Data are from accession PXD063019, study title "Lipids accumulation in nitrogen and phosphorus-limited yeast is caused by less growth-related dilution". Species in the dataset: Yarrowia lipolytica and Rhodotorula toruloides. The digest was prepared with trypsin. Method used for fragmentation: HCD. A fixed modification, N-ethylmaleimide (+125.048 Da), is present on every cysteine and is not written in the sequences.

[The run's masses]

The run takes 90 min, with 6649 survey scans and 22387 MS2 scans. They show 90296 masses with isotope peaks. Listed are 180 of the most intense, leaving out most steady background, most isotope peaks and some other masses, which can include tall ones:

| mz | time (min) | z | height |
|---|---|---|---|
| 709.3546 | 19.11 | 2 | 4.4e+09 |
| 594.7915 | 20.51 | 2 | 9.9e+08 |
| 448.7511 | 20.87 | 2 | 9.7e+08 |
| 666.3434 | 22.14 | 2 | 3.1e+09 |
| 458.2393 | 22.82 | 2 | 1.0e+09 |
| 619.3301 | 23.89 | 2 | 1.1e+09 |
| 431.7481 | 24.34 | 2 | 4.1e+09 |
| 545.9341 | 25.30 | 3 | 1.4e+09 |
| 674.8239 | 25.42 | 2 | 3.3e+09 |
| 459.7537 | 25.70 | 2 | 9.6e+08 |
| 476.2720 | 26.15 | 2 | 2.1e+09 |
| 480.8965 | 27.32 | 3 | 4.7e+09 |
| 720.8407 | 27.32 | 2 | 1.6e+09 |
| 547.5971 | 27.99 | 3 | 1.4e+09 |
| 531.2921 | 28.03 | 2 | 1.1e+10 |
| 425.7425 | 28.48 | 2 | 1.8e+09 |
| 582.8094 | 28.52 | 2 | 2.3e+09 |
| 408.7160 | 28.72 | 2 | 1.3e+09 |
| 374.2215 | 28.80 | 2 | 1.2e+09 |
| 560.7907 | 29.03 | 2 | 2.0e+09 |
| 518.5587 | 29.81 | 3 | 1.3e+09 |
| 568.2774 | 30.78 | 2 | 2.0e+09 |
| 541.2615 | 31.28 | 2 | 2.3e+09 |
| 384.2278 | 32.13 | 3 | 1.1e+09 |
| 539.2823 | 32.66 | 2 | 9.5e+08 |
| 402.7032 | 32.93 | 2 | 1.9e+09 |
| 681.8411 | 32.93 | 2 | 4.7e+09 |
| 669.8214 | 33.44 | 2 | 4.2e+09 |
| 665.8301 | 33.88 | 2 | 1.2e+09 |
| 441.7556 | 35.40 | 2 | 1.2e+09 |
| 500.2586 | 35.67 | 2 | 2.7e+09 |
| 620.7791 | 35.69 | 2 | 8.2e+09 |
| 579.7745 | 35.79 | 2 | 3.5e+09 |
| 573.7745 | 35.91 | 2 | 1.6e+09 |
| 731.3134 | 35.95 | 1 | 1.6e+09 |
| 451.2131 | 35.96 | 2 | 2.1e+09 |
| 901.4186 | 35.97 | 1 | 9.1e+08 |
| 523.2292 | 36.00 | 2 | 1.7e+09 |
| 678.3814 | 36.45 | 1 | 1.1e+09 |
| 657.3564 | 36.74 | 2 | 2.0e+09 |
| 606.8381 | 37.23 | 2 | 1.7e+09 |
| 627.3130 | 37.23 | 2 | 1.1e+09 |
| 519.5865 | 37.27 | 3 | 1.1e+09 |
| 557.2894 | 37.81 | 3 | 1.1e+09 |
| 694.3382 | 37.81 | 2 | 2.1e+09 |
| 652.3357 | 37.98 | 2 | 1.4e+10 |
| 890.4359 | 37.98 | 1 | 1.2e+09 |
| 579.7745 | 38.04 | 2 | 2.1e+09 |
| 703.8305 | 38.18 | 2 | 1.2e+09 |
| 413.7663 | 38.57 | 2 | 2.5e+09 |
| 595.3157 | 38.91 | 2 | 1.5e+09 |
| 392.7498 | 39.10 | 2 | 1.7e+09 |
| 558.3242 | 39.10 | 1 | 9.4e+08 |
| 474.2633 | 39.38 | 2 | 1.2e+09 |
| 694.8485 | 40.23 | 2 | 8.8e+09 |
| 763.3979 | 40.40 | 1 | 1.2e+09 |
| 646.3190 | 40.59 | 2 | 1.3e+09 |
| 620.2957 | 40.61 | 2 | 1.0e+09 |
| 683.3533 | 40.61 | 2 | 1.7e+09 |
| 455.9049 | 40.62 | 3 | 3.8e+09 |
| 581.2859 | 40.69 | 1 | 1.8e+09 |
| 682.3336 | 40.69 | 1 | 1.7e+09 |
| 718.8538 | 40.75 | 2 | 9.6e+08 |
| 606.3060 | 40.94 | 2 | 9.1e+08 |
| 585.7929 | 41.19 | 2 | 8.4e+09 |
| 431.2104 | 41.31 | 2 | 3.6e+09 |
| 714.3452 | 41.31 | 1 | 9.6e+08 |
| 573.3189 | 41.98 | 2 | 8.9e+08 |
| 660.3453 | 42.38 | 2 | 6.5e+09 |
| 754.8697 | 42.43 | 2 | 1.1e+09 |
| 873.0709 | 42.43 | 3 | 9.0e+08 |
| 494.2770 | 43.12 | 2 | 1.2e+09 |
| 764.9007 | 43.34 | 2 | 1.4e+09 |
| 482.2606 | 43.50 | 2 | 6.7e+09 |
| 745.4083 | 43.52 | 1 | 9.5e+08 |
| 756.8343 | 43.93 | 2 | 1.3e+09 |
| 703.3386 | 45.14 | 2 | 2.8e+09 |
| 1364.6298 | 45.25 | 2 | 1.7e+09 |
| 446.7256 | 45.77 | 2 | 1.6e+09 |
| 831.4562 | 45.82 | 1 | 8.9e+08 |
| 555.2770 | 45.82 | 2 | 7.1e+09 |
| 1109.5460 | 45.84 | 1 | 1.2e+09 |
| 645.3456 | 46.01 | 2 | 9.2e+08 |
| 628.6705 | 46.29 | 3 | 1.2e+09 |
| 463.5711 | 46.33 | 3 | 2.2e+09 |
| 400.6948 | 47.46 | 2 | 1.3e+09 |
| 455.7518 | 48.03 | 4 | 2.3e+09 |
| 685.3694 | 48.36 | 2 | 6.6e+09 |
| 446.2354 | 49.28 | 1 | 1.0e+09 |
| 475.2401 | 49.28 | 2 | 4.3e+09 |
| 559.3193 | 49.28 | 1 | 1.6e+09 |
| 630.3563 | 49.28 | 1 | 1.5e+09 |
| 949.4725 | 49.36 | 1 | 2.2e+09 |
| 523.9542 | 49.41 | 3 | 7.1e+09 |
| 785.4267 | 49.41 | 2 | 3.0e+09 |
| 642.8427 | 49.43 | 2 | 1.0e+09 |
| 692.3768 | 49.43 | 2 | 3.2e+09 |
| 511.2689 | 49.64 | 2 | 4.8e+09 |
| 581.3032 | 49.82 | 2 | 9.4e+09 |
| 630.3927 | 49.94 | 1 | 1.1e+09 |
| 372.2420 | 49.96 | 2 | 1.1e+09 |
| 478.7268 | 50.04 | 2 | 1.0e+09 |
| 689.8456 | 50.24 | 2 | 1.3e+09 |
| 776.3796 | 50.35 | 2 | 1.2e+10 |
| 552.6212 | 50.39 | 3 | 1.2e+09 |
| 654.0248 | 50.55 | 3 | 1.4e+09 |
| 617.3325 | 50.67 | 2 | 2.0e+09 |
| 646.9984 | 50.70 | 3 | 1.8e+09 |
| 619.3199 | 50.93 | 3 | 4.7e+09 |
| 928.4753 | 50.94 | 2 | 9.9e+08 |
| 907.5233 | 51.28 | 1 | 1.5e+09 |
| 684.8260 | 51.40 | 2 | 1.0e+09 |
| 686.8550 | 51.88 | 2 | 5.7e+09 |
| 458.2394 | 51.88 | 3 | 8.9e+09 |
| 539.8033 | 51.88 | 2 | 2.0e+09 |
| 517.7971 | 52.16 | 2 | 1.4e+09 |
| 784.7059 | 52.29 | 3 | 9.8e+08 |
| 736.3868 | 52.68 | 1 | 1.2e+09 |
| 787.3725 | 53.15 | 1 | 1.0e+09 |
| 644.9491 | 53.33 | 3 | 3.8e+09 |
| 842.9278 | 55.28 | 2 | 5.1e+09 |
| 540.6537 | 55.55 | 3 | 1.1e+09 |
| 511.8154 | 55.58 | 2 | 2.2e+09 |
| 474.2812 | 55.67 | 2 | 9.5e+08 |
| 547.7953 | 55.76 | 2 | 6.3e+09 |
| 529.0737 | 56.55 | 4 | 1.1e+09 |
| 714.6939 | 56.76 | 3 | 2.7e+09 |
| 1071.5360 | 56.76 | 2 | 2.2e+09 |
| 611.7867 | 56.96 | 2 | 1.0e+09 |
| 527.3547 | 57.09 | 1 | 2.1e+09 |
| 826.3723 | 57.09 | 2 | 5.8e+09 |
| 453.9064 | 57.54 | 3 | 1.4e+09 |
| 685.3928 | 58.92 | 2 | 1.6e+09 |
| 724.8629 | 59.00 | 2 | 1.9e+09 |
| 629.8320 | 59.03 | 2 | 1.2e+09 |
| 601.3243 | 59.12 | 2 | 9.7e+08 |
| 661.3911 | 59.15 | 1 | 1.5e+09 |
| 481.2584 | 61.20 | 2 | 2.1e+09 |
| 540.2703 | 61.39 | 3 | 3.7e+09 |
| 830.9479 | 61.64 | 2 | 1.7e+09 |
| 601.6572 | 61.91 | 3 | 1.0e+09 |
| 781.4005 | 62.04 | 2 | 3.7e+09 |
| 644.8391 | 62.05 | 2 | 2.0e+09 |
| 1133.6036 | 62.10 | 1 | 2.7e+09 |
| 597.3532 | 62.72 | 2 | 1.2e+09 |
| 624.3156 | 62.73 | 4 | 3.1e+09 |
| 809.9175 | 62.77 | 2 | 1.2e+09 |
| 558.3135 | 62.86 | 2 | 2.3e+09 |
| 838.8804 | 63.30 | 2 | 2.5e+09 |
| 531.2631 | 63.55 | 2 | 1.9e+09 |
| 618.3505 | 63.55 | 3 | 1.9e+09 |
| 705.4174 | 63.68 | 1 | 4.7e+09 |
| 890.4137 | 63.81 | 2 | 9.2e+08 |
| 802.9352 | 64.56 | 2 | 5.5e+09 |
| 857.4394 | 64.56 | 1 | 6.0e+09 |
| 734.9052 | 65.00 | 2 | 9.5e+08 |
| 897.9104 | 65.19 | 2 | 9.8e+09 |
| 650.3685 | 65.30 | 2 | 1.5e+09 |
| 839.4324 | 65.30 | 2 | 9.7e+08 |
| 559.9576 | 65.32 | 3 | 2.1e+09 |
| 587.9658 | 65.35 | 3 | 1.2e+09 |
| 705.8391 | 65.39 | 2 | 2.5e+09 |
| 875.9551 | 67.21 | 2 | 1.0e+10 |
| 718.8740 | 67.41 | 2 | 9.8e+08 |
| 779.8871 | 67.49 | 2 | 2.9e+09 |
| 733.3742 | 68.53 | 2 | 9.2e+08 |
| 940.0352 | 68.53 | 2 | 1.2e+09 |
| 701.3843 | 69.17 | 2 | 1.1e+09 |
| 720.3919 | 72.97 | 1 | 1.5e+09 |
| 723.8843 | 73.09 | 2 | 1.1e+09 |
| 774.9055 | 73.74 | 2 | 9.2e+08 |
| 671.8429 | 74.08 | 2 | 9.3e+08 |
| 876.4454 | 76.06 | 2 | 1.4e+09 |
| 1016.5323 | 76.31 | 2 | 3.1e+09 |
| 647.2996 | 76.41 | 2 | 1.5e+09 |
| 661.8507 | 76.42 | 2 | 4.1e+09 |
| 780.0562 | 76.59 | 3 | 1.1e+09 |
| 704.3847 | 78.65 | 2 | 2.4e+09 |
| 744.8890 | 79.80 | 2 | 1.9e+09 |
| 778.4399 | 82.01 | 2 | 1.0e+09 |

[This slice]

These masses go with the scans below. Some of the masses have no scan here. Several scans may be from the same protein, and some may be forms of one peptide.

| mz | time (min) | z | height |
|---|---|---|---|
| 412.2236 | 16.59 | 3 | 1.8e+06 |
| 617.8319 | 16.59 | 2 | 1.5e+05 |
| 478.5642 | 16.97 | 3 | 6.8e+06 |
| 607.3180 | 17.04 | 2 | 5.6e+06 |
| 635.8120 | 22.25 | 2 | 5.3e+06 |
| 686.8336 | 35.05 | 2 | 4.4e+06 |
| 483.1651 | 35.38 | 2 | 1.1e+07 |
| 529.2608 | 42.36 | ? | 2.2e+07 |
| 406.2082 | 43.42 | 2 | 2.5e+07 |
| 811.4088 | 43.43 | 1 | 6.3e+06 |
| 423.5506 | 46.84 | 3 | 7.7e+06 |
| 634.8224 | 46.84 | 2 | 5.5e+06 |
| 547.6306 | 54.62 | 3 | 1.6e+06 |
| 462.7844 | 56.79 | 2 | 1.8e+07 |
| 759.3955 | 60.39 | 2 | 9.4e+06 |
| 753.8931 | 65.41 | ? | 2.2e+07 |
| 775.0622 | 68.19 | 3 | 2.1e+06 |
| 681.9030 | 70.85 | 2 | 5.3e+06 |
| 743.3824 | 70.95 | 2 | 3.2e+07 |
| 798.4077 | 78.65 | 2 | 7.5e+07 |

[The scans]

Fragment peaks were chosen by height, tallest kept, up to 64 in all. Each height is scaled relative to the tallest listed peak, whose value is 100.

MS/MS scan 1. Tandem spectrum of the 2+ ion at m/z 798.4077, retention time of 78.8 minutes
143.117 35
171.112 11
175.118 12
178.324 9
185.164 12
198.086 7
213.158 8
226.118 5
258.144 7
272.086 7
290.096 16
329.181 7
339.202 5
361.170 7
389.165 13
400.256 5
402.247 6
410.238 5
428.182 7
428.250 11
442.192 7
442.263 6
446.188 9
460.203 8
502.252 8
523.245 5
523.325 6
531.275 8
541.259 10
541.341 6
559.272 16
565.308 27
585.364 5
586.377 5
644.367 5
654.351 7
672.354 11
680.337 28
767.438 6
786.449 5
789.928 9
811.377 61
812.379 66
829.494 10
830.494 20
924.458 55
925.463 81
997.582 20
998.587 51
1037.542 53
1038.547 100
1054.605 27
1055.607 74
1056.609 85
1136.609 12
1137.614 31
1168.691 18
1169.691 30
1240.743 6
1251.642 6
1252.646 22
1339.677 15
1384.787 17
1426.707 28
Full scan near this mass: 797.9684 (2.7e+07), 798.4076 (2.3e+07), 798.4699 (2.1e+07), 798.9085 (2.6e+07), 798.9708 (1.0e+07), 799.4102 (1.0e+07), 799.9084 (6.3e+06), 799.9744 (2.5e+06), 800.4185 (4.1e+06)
Sequence: GISSDVLLMDYNLR [0.99]
Protein: Proteophosphoglycan 5 (AAT19DRAFT_10335, A0A2T0A0E3)
Peaks accounted for: y6+ = 811.38; y7+ = 924.46; y8+ = 1037.54; a2+ = 143.12; y5+ = 680.34; y4+ = 565.31; b6+ = 559.27; SSD internal = 290.10; SSDV internal = 389.17; y1+ = 175.12; y9+ = 1136.61; b2+ = 171.11; b7+ = 672.35; b6-H2O+ = 541.26; b5+ = 460.20; a6+ = 531.28; b3+ = 258.14; SSD-H2O internal = 272.09; b5-H2O+ = 442.19; b7-H2O+ = 654.35; y10+ = 1251.64; y3+ = 402.25

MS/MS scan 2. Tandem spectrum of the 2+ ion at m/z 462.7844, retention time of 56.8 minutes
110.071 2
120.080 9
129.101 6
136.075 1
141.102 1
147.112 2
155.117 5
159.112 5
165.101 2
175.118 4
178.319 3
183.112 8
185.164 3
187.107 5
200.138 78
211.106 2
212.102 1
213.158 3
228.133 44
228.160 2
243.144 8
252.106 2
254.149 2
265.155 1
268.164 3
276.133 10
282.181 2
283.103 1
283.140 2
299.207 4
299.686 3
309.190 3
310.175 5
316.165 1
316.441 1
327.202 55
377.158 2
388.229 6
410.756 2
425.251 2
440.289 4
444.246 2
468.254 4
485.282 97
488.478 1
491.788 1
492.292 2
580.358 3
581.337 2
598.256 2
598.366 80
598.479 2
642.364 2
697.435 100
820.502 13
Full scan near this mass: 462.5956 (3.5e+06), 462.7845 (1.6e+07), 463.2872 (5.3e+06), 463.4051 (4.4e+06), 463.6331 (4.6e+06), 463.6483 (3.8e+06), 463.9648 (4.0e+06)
Sequence: NLVLPGVGR [0.99]
Protein: NEDD8-activating enzyme E1 regulatory subunit (AAT19DRAFT_9503, A0A2T0A2C8)
Peaks accounted for: y7+ = 697.44; y5+ = 485.28; y6+ = 598.37; a2+ = 200.14; b3+ = 327.20; b2+ = 228.13; y5++ = 243.14; y4+ = 388.23; b3-NH3+ = 310.18; y1+ = 175.12; a3+ = 299.21; y5-NH3+ = 468.25; b4+ = 440.29; b3-H2O+ = 309.19; LPG internal = 268.16; LV internal = 213.16; LV-CO internal = 185.16; y6++ = 299.69; b2-NH3+ = 211.11; y6-NH3+ = 581.34; PGV internal = 254.15

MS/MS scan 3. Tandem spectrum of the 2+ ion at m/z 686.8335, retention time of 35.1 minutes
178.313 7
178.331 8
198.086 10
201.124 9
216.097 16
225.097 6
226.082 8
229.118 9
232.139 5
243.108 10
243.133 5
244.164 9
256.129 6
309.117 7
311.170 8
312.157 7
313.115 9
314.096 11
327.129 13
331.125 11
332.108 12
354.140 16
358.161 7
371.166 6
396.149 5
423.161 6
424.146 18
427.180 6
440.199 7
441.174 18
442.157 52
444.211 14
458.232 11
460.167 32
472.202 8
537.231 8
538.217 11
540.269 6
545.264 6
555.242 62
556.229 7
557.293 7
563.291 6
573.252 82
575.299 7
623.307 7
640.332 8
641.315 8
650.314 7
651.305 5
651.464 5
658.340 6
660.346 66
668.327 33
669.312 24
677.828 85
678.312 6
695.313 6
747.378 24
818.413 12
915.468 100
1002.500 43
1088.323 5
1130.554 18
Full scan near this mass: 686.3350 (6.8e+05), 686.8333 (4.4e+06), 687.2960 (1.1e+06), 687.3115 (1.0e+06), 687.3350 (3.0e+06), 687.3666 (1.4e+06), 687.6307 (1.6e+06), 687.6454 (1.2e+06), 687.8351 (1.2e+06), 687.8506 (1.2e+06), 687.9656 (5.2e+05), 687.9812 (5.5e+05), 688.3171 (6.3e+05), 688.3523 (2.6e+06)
Sequence: QNQSPASPPSFGR [0.99]
Protein: BY PROTMAP: gi|472585139|gb|EMS22705.1| Rgp1 family protein [Rhodosporidium toruloides NP11] gi|647400096|emb|CDR45202.1| RHTO0S10e06722g1_1 [Rhodosporidium toruloides] (FGENESH: predicted gene_6.125, A0A0K3CFK7)
Peaks accounted for: y9+ = 915.47; p-H2O++ = 677.83; y6+ = 660.35; b5+ = 555.24; y10+ = 1002.50; y7+ = 747.38; b4-NH3+ = 441.17; y11+ = 1130.55; QS internal = 216.10; b3-NH3+ = 354.14; y8+ = 818.41; y9++ = 458.23; b5-NH3+ = 538.22; QS-H2O internal = 198.09; b2+ = 243.11; b5-H2O+ = 537.23; b2-NH3+ = 226.08; b3+ = 371.17; SPA internal = 256.13; p-NH3++ = 678.31; b7-H2O+ = 695.31; y5+ = 563.29; b2-H2O+ = 225.10; y2+ = 232.14

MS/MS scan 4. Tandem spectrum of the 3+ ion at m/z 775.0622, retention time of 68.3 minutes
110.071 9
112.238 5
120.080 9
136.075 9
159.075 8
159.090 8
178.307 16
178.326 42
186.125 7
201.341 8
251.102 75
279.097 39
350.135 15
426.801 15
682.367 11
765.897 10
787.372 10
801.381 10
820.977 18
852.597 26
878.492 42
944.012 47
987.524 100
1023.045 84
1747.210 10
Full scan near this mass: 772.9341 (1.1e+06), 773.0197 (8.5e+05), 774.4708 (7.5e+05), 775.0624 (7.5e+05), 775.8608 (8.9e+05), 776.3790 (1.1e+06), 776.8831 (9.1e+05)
Sequence: DYASMDTEQHGHVPAVIVLIK [0.90]
Protein: NEDD8-activating enzyme E1 regulatory subunit (AAT19DRAFT_9503, A0A2T0A2C8)
Peaks accounted for: y18++ = 987.52; y19++ = 1023.05; a2+ = 251.10; y17++ = 944.01; y16++ = 878.49; b2+ = 279.10; y8+ = 852.60; y15++ = 820.98; b3+ = 350.14; y8++ = 426.80; y19+++ = 682.37; Imm-H = 110.07; Imm-Y = 136.08; AS internal = 159.08

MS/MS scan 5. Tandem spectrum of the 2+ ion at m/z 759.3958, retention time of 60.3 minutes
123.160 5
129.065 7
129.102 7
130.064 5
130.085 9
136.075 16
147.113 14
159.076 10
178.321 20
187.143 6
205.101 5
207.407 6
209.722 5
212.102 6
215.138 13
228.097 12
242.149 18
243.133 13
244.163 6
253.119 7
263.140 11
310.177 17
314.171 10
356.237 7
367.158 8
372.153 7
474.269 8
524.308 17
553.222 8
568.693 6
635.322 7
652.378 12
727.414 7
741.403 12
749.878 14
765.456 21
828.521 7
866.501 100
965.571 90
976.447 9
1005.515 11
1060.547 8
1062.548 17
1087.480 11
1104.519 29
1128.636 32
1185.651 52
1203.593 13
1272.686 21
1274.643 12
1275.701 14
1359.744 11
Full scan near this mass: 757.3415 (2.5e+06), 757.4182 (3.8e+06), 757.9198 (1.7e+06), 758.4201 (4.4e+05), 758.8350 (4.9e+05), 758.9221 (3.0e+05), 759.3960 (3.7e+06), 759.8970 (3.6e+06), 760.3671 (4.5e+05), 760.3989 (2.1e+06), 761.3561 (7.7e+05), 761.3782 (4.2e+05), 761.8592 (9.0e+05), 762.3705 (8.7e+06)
Sequence: ASSSGYVTLQTLYK [0.99]
Protein: NEDD8-activating enzyme E1 regulatory subunit (AAT19DRAFT_9503, A0A2T0A2C8)
Peaks accounted for: y7+ = 866.50; y8+ = 965.57; y10+ = 1185.65; y9+ = 1128.64; y11+ = 1272.69; y6+ = 765.46; LQ internal = 242.15; y2+ = 310.18; y4+ = 524.31; Imm-Y = 136.08; y1+ = 147.11; TL internal = 215.14; b3-H2O+ = 228.10; y5+ = 652.38; YV internal = 263.14; b2+ = 159.08; y1-NH3+ = 130.09; b6+ = 553.22; y1-H2O+ = 129.10; b5-H2O+ = 372.15; TL-CO internal = 187.14

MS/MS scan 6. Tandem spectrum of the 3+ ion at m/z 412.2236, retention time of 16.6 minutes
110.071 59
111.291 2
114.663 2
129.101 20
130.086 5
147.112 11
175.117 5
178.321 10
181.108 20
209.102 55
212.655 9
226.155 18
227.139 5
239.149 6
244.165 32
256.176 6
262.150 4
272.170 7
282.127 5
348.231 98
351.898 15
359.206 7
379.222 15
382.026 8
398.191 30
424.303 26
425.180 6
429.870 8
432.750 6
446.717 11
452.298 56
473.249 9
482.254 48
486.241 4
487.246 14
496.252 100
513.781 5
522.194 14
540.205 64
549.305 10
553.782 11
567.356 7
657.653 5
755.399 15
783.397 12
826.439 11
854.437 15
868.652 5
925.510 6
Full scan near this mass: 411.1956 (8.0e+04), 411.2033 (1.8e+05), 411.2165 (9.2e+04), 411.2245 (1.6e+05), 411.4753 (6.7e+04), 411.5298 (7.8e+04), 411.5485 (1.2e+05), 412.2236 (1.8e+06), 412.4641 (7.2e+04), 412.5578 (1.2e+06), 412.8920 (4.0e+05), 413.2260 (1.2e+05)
Sequence: HATDDVRPVPK [0.99]
Protein: BY PROTMAP: gi|472585139|gb|EMS22705.1| Rgp1 family protein [Rhodosporidium toruloides NP11] gi|647400096|emb|CDR45202.1| RHTO0S10e06722g1_1 [Rhodosporidium toruloides] (FGENESH: predicted gene_6.125, A0A0K3CFK7)
Peaks accounted for: b9++ = 496.25; y6++ = 348.23; b5+ = 540.21; Imm-H = 110.07; VRPV internal = 452.30; b2+ = 209.10; y2+ = 244.17; b7++ = 398.19; a2+ = 181.11; y1-H2O+ = 129.10; y2-H2O+ = 226.16; b5-H2O+ = 522.19; b9-H2O++ = 487.25; b8++ = 446.72; y1+ = 147.11; y10++ = 549.31; b4+ = 425.18; y8+ = 925.51; VR internal = 256.18; y9++ = 513.78; y1-NH3+ = 130.09; y2-NH3+ = 227.14

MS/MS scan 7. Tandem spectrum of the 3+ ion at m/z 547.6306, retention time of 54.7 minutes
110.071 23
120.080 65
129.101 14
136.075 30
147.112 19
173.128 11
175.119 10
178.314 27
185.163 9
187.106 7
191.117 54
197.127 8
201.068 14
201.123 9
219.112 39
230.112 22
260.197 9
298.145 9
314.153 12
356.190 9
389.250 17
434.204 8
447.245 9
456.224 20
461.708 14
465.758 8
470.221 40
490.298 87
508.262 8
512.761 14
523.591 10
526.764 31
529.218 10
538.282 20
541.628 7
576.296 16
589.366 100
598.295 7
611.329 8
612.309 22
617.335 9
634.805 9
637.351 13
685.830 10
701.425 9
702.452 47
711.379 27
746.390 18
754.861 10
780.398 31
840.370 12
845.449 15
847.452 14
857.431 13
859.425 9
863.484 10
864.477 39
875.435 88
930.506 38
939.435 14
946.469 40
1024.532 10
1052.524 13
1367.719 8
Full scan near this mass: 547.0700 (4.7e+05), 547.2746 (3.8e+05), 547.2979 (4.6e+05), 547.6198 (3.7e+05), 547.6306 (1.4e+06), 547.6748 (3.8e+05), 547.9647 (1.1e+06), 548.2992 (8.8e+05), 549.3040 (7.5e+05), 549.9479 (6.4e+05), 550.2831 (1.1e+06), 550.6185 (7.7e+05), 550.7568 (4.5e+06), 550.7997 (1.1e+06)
Sequence: KRPDDVCIVTTLR [0.99]
Protein: Nuclear distribution protein PAC1 (PAC1, A0A511KGR0)
Peaks accounted for: y5+ = 589.37; y4+ = 490.30; y6+ = 702.45; b7++ = 470.22; y7+ = 930.51; b8++ = 526.76; b6+ = 711.38; b5+ = 612.31; y3+ = 389.25; b9++ = 576.30; b7+ = 939.44; b7-NH3++ = 461.71; b8+ = 1052.52; y1+ = 175.12; b6++ = 356.19; b5-NH3++ = 298.15; y7++ = 465.76; p-H2O+++ = 541.63

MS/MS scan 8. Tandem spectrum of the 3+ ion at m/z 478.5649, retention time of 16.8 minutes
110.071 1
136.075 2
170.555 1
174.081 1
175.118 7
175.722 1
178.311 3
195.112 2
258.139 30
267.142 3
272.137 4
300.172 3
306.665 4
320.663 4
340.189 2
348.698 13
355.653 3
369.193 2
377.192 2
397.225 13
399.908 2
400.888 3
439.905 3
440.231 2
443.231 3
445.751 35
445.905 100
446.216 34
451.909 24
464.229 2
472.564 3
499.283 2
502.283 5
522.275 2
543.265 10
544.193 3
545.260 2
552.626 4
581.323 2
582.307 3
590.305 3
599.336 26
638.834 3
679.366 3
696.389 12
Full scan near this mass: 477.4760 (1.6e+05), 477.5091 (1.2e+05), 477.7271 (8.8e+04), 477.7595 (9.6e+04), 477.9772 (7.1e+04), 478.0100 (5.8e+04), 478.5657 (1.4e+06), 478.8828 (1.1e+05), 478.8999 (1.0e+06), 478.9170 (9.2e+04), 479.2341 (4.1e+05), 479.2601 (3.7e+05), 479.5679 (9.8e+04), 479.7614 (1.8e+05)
Sequence: none found

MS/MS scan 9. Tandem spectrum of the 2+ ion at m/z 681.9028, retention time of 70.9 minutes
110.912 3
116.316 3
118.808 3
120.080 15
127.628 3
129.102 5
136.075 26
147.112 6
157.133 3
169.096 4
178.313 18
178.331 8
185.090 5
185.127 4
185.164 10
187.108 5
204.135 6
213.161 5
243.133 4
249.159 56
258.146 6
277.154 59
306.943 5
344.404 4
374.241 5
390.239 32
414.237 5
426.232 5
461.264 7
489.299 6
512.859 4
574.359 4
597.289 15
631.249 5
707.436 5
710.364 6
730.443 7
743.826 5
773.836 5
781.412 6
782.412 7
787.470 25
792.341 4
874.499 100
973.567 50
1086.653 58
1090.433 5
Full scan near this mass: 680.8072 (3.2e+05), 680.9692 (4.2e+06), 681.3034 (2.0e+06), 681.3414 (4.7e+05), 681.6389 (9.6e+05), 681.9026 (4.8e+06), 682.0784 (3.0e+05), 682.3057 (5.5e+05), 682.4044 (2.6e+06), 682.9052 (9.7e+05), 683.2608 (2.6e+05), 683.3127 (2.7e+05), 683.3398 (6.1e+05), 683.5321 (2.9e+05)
Sequence: YILVSGGVISGIGK [0.99]
Protein: CTP synthase (RHTO0S_04e04390g, A0A061AP86)
Peaks accounted for: y10+ = 874.50; b2+ = 277.15; y12+ = 1086.65; a2+ = 249.16; y11+ = 973.57; b3+ = 390.24; Imm-Y = 136.08; y9+ = 787.47; LV-CO internal = 185.16; y8+ = 730.44; y5+ = 461.26; y1+ = 147.11; y2+ = 204.14; ISG internal = 258.15; b4+ = 489.30; LV internal = 213.16; y2-NH3+ = 187.11; y4+ = 374.24; y1-H2O+ = 129.10; y6+ = 574.36

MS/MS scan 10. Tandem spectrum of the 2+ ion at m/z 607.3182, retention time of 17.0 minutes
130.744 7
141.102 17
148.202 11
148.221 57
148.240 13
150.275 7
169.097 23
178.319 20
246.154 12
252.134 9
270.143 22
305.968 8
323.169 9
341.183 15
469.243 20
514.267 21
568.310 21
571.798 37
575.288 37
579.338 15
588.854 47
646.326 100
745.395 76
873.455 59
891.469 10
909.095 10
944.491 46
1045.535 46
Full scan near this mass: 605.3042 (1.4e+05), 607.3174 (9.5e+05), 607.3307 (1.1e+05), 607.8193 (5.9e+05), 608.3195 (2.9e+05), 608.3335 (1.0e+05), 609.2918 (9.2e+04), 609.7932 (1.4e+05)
Sequence: APTAQVASQQGR [0.99]
Protein: NADH:ubiquinone reductase (non-electrogenic) (RHTO0S_03e08020g, A0A061AL67)
Peaks accounted for: y6+ = 646.33; y7+ = 745.40; y8+ = 873.46; y10+ = 1045.54; y9+ = 944.49; y11++ = 571.80; y5+ = 575.29; b2+ = 169.10; b3+ = 270.14; b6+ = 568.31; y10-H2O++ = 514.27; b5+ = 469.24; a2+ = 141.10; b4+ = 341.18; b4-H2O+ = 323.17; b3-H2O+ = 252.13

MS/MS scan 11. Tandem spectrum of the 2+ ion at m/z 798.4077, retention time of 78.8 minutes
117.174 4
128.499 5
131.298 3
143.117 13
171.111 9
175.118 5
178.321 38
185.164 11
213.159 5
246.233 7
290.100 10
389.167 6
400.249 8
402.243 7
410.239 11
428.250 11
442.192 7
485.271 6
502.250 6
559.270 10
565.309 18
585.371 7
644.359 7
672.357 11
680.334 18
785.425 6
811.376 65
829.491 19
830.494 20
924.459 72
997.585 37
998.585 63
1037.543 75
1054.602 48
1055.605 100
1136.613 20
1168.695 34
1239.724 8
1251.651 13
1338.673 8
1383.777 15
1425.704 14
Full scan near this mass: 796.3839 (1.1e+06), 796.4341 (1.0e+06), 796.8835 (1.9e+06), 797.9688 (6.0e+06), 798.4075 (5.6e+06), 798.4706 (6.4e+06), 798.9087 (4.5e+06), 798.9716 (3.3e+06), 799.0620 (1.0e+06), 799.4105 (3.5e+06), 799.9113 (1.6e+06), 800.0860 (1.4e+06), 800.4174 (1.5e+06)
Same precursor as scan 1 and at about the same time. Shared peaks include that scan's y3+, y4+, y5+, y6+, y7+, y8+, y9+ and y10+.
Sequence: GISSDVLLMDYNLR [0.99]
Protein: Proteophosphoglycan 5 (AAT19DRAFT_10335, A0A2T0A0E3)
Peaks accounted for: y8+ = 1037.54; y7+ = 924.46; y6+ = 811.38; y9+ = 1136.61; y4+ = 565.31; y5+ = 680.33; y12+ = 1425.70; y10+ = 1251.65; a2+ = 143.12; VL-CO internal = 185.16; b7+ = 672.36; SSD internal = 290.10; b6+ = 559.27; b2+ = 171.11; y11+ = 1338.67; b5-H2O+ = 442.19; y3+ = 402.24; a7+ = 644.36; SSDV internal = 389.17; VL internal = 213.16; y1+ = 175.12

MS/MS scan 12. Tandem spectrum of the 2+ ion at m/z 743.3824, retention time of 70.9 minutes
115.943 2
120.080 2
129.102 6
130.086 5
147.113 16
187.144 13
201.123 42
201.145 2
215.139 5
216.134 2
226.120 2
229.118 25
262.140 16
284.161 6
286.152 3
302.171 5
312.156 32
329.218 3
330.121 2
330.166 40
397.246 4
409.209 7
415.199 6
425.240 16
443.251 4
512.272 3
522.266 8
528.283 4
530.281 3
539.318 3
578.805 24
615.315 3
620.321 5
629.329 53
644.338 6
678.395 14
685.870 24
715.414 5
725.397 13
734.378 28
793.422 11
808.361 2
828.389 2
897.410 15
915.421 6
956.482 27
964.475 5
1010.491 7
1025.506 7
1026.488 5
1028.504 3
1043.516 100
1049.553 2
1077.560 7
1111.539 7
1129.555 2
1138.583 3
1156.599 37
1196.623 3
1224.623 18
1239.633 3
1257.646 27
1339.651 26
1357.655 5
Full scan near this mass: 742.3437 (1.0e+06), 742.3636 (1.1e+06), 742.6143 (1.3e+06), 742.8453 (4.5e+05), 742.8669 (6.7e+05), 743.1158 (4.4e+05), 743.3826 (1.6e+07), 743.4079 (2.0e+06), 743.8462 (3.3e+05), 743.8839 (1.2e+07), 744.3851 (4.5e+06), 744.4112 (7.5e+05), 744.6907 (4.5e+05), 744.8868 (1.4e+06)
Sequence: DLTISYDRLFDK [0.99]
Protein: CTP synthase (RHTO0S_04e04390g, A0A061AP86)
Peaks accounted for: y8+ = 1043.52; y10++ = 629.33; a2+ = 201.12; b3+ = 330.17; y9+ = 1156.60; b3-H2O+ = 312.16; p-H2O++ = 734.38; y10+ = 1257.65; y7+ = 956.48; b11+ = 1339.65; b2+ = 229.12; y9++ = 578.81; y11++ = 685.87; b10+ = 1224.62; b4-H2O+ = 425.24; y1+ = 147.11; y2+ = 262.14; y5+ = 678.40; LT-CO internal = 187.14; y6+ = 793.42; y8++ = 522.27; y8-H2O+ = 1025.51; b9+ = 1077.56; y3+ = 409.21; y1-H2O+ = 129.10; LT internal = 215.14; y1-NH3+ = 130.09; y10-H2O++ = 620.32; b8+ = 964.48; y8-NH3+ = 1026.49; a3+ = 302.17; b4+ = 443.25; b5-H2O+ = 512.27; y9-H2O+ = 1138.58; y10-H2O+ = 1239.63; b5+ = 530.28; Imm-F = 120.08

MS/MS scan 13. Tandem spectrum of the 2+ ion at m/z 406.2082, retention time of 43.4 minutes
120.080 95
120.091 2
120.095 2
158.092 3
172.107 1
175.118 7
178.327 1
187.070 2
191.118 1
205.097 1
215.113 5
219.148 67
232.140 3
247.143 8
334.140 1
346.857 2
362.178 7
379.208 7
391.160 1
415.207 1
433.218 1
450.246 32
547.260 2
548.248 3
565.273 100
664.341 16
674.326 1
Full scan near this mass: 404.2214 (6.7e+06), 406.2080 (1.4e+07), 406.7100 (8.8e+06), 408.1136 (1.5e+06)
Sequence: FVDAFGR [0.99]
Protein: SCO1/SenC-domain containing protein (FGENESH: predicted gene_5.274, A0A0K3CD96)
Peaks accounted for: y5+ = 565.27; Imm-F = 120.08; a2+ = 219.15; y4+ = 450.25; y6+ = 664.34; b2+ = 247.14; y3+ = 379.21; y1+ = 175.12; y2-NH3+ = 215.11; y1-NH3+ = 158.09; y5-NH3+ = 548.25; y2+ = 232.14; y5-H2O+ = 547.26; DA internal = 187.07; DAF internal = 334.14; y4-NH3+ = 433.22; DAFG internal = 391.16; FG internal = 205.10

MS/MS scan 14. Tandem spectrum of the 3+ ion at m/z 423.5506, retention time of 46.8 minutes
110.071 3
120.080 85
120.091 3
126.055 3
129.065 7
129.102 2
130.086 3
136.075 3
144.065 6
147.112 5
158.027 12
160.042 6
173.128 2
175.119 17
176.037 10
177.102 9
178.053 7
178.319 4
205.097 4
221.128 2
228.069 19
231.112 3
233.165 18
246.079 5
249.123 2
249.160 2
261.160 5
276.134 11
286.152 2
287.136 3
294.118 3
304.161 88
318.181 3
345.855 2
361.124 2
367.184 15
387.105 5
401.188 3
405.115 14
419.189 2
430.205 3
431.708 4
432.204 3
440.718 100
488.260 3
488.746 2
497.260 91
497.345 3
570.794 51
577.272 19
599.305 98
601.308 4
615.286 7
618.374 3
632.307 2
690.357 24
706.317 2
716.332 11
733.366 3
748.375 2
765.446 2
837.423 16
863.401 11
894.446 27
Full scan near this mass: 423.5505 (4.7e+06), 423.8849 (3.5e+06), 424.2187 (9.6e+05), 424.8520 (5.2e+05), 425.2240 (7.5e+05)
Sequence: AGFLFTGRDER [0.99]
Protein: CTP synthase (RHTO0S_04e04390g, A0A061AP86)
Peaks accounted for: y7++ = 440.72; y10++ = 599.31; y8++ = 497.26; y2+ = 304.16; Imm-F = 120.08; y9++ = 570.79; FL-CO internal = 233.17; y1+ = 175.12; y6++ = 367.18; b3+ = 276.13; y6-NH3+ = 716.33; y7-NH3+ = 863.40; GF-CO internal = 177.10; b2+ = 129.07; y5-NH3+ = 615.29; FL internal = 261.16; GF internal = 205.10; y7-H2O++ = 431.71; y2-NH3+ = 287.14; y7-NH3++ = 432.20; TGRD internal = 430.21; GFL internal = 318.18; FT-H2O internal = 231.11; y6+ = 733.37; y2-H2O+ = 286.15; FT-CO internal = 221.13; y3+ = 419.19; y8-NH3++ = 488.75; y5+ = 632.31; FT internal = 249.12

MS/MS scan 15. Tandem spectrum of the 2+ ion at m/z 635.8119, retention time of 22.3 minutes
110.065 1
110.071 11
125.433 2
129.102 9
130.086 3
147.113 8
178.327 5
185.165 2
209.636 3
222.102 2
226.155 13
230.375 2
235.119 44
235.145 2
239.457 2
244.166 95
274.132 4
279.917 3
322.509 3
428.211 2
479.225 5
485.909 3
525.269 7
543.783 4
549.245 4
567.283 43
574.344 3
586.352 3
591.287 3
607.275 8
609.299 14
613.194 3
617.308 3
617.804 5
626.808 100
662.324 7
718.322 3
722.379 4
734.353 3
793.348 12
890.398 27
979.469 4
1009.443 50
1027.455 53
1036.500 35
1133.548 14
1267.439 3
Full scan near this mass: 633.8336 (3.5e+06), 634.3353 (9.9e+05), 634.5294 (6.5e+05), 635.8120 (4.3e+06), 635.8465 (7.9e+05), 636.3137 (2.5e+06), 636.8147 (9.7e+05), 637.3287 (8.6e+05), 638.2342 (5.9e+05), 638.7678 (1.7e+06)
Sequence: HPGEQLPH(+15.99)DPK [0.65]; HPGEQLP(+15.99)HDPK [0.10]
Protein: NADH:ubiquinone reductase (non-electrogenic) (RHTO0S_03e08020g, A0A061AL67), if the peptide is right
Peaks accounted for under the best match: p-H2O++ = 626.81; y2+ = 244.17; b9+ = 1027.46; b9-H2O+ = 1009.44; b2+ = 235.12; y10++ = 567.28; y9+ = 1036.50; y5+ = 609.30; y10+ = 1133.55; y2-H2O+ = 226.16; Imm-H = 110.07; y1-H2O+ = 129.10; y1+ = 147.11; b6+ = 662.32; PGEQL internal = 525.27; LPH(+15.99)D internal = 479.23; b3-H2O+ = 274.13; y6+ = 722.38; y8+ = 979.47; b5+ = 549.25; y5-H2O+ = 591.29; y1-NH3+ = 130.09; GEQL internal = 428.21

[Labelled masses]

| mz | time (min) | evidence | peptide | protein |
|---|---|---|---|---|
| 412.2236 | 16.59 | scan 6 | HATDDVRPVPK | BY PROTMAP: gi|472585139|gb|EMS22705.1| Rgp1 family protein [Rhodosporidium toruloides NP11] gi|647400096|emb|CDR45202.1| RHTO0S10e06722g1_1 [Rhodosporidium toruloides] (A0A0K3CFK7) |
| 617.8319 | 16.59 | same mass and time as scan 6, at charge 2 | HATDDVRPVPK | BY PROTMAP: gi|472585139|gb|EMS22705.1| Rgp1 family protein [Rhodosporidium toruloides NP11] gi|647400096|emb|CDR45202.1| RHTO0S10e06722g1_1 [Rhodosporidium toruloides] (A0A0K3CFK7) |
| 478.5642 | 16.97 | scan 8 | unassigned | - |
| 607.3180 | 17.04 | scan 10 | APTAQVASQQGR | NADH:ubiquinone reductase (non-electrogenic) (A0A061AL67) |
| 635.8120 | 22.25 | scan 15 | HPGEQLPH(+15.99)DPK (uncertain) | NADH:ubiquinone reductase (non-electrogenic) (A0A061AL67), if the peptide is right |
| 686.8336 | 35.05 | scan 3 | QNQSPASPPSFGR | BY PROTMAP: gi|472585139|gb|EMS22705.1| Rgp1 family protein [Rhodosporidium toruloides NP11] gi|647400096|emb|CDR45202.1| RHTO0S10e06722g1_1 [Rhodosporidium toruloides] (A0A0K3CFK7) |
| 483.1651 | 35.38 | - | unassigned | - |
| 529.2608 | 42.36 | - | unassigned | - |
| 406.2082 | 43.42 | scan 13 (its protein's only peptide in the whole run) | FVDAFGR | SCO1/SenC-domain containing protein (A0A0K3CD96) (rests on one peptide) |
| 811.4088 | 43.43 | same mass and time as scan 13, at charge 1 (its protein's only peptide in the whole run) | FVDAFGR | SCO1/SenC-domain containing protein (A0A0K3CD96) (rests on one peptide) |
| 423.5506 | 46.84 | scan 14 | AGFLFTGRDER | CTP synthase (A0A061AP86) |
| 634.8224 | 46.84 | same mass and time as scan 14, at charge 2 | AGFLFTGRDER | CTP synthase (A0A061AP86) |
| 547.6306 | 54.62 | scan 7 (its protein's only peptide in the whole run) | KRPDDVCIVTTLR | PAC1 (rests on one peptide) |
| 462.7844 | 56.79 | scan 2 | NLVLPGVGR | NEDD8-activating enzyme E1 regulatory subunit (A0A2T0A2C8) |
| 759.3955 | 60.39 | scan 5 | ASSSGYVTLQTLYK | NEDD8-activating enzyme E1 regulatory subunit (A0A2T0A2C8) |
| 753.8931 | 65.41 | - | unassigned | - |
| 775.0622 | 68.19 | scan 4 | DYASMDTEQHGHVPAVIVLIK | NEDD8-activating enzyme E1 regulatory subunit (A0A2T0A2C8) |
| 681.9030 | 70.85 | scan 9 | YILVSGGVISGIGK | CTP synthase (A0A061AP86) |
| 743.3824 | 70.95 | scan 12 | DLTISYDRLFDK | CTP synthase (A0A061AP86) |
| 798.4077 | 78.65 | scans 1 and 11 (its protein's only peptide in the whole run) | GISSDVLLMDYNLR | Proteophosphoglycan 5 (A0A2T0A0E3) (rests on one peptide) |

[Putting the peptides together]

- Scans 2, 4 and 5: 3 peptides of NEDD8-activating enzyme E1 regulatory subunit (AAT19DRAFT_9503, A0A2T0A2C8). These scans cover residues 70-78, 217-237 and 368-381 of its 599 residues.
- Scans 3 and 6: 2 peptides of BY PROTMAP: gi|472585139|gb|EMS22705.1| Rgp1 family protein [Rhodosporidium toruloides NP11] gi|647400096|emb|CDR45202.1| RHTO0S10e06722g1_1 [Rhodosporidium toruloides] (FGENESH: predicted gene_6.125, A0A0K3CFK7). These scans cover residues 91-103 and 638-648 of its 1107 residues.
- Scans 9, 12 and 14: 3 peptides of CTP synthase (RHTO0S_04e04390g, A0A061AP86). These scans cover residues 3-16, 292-303 and 502-512 of its 600 residues.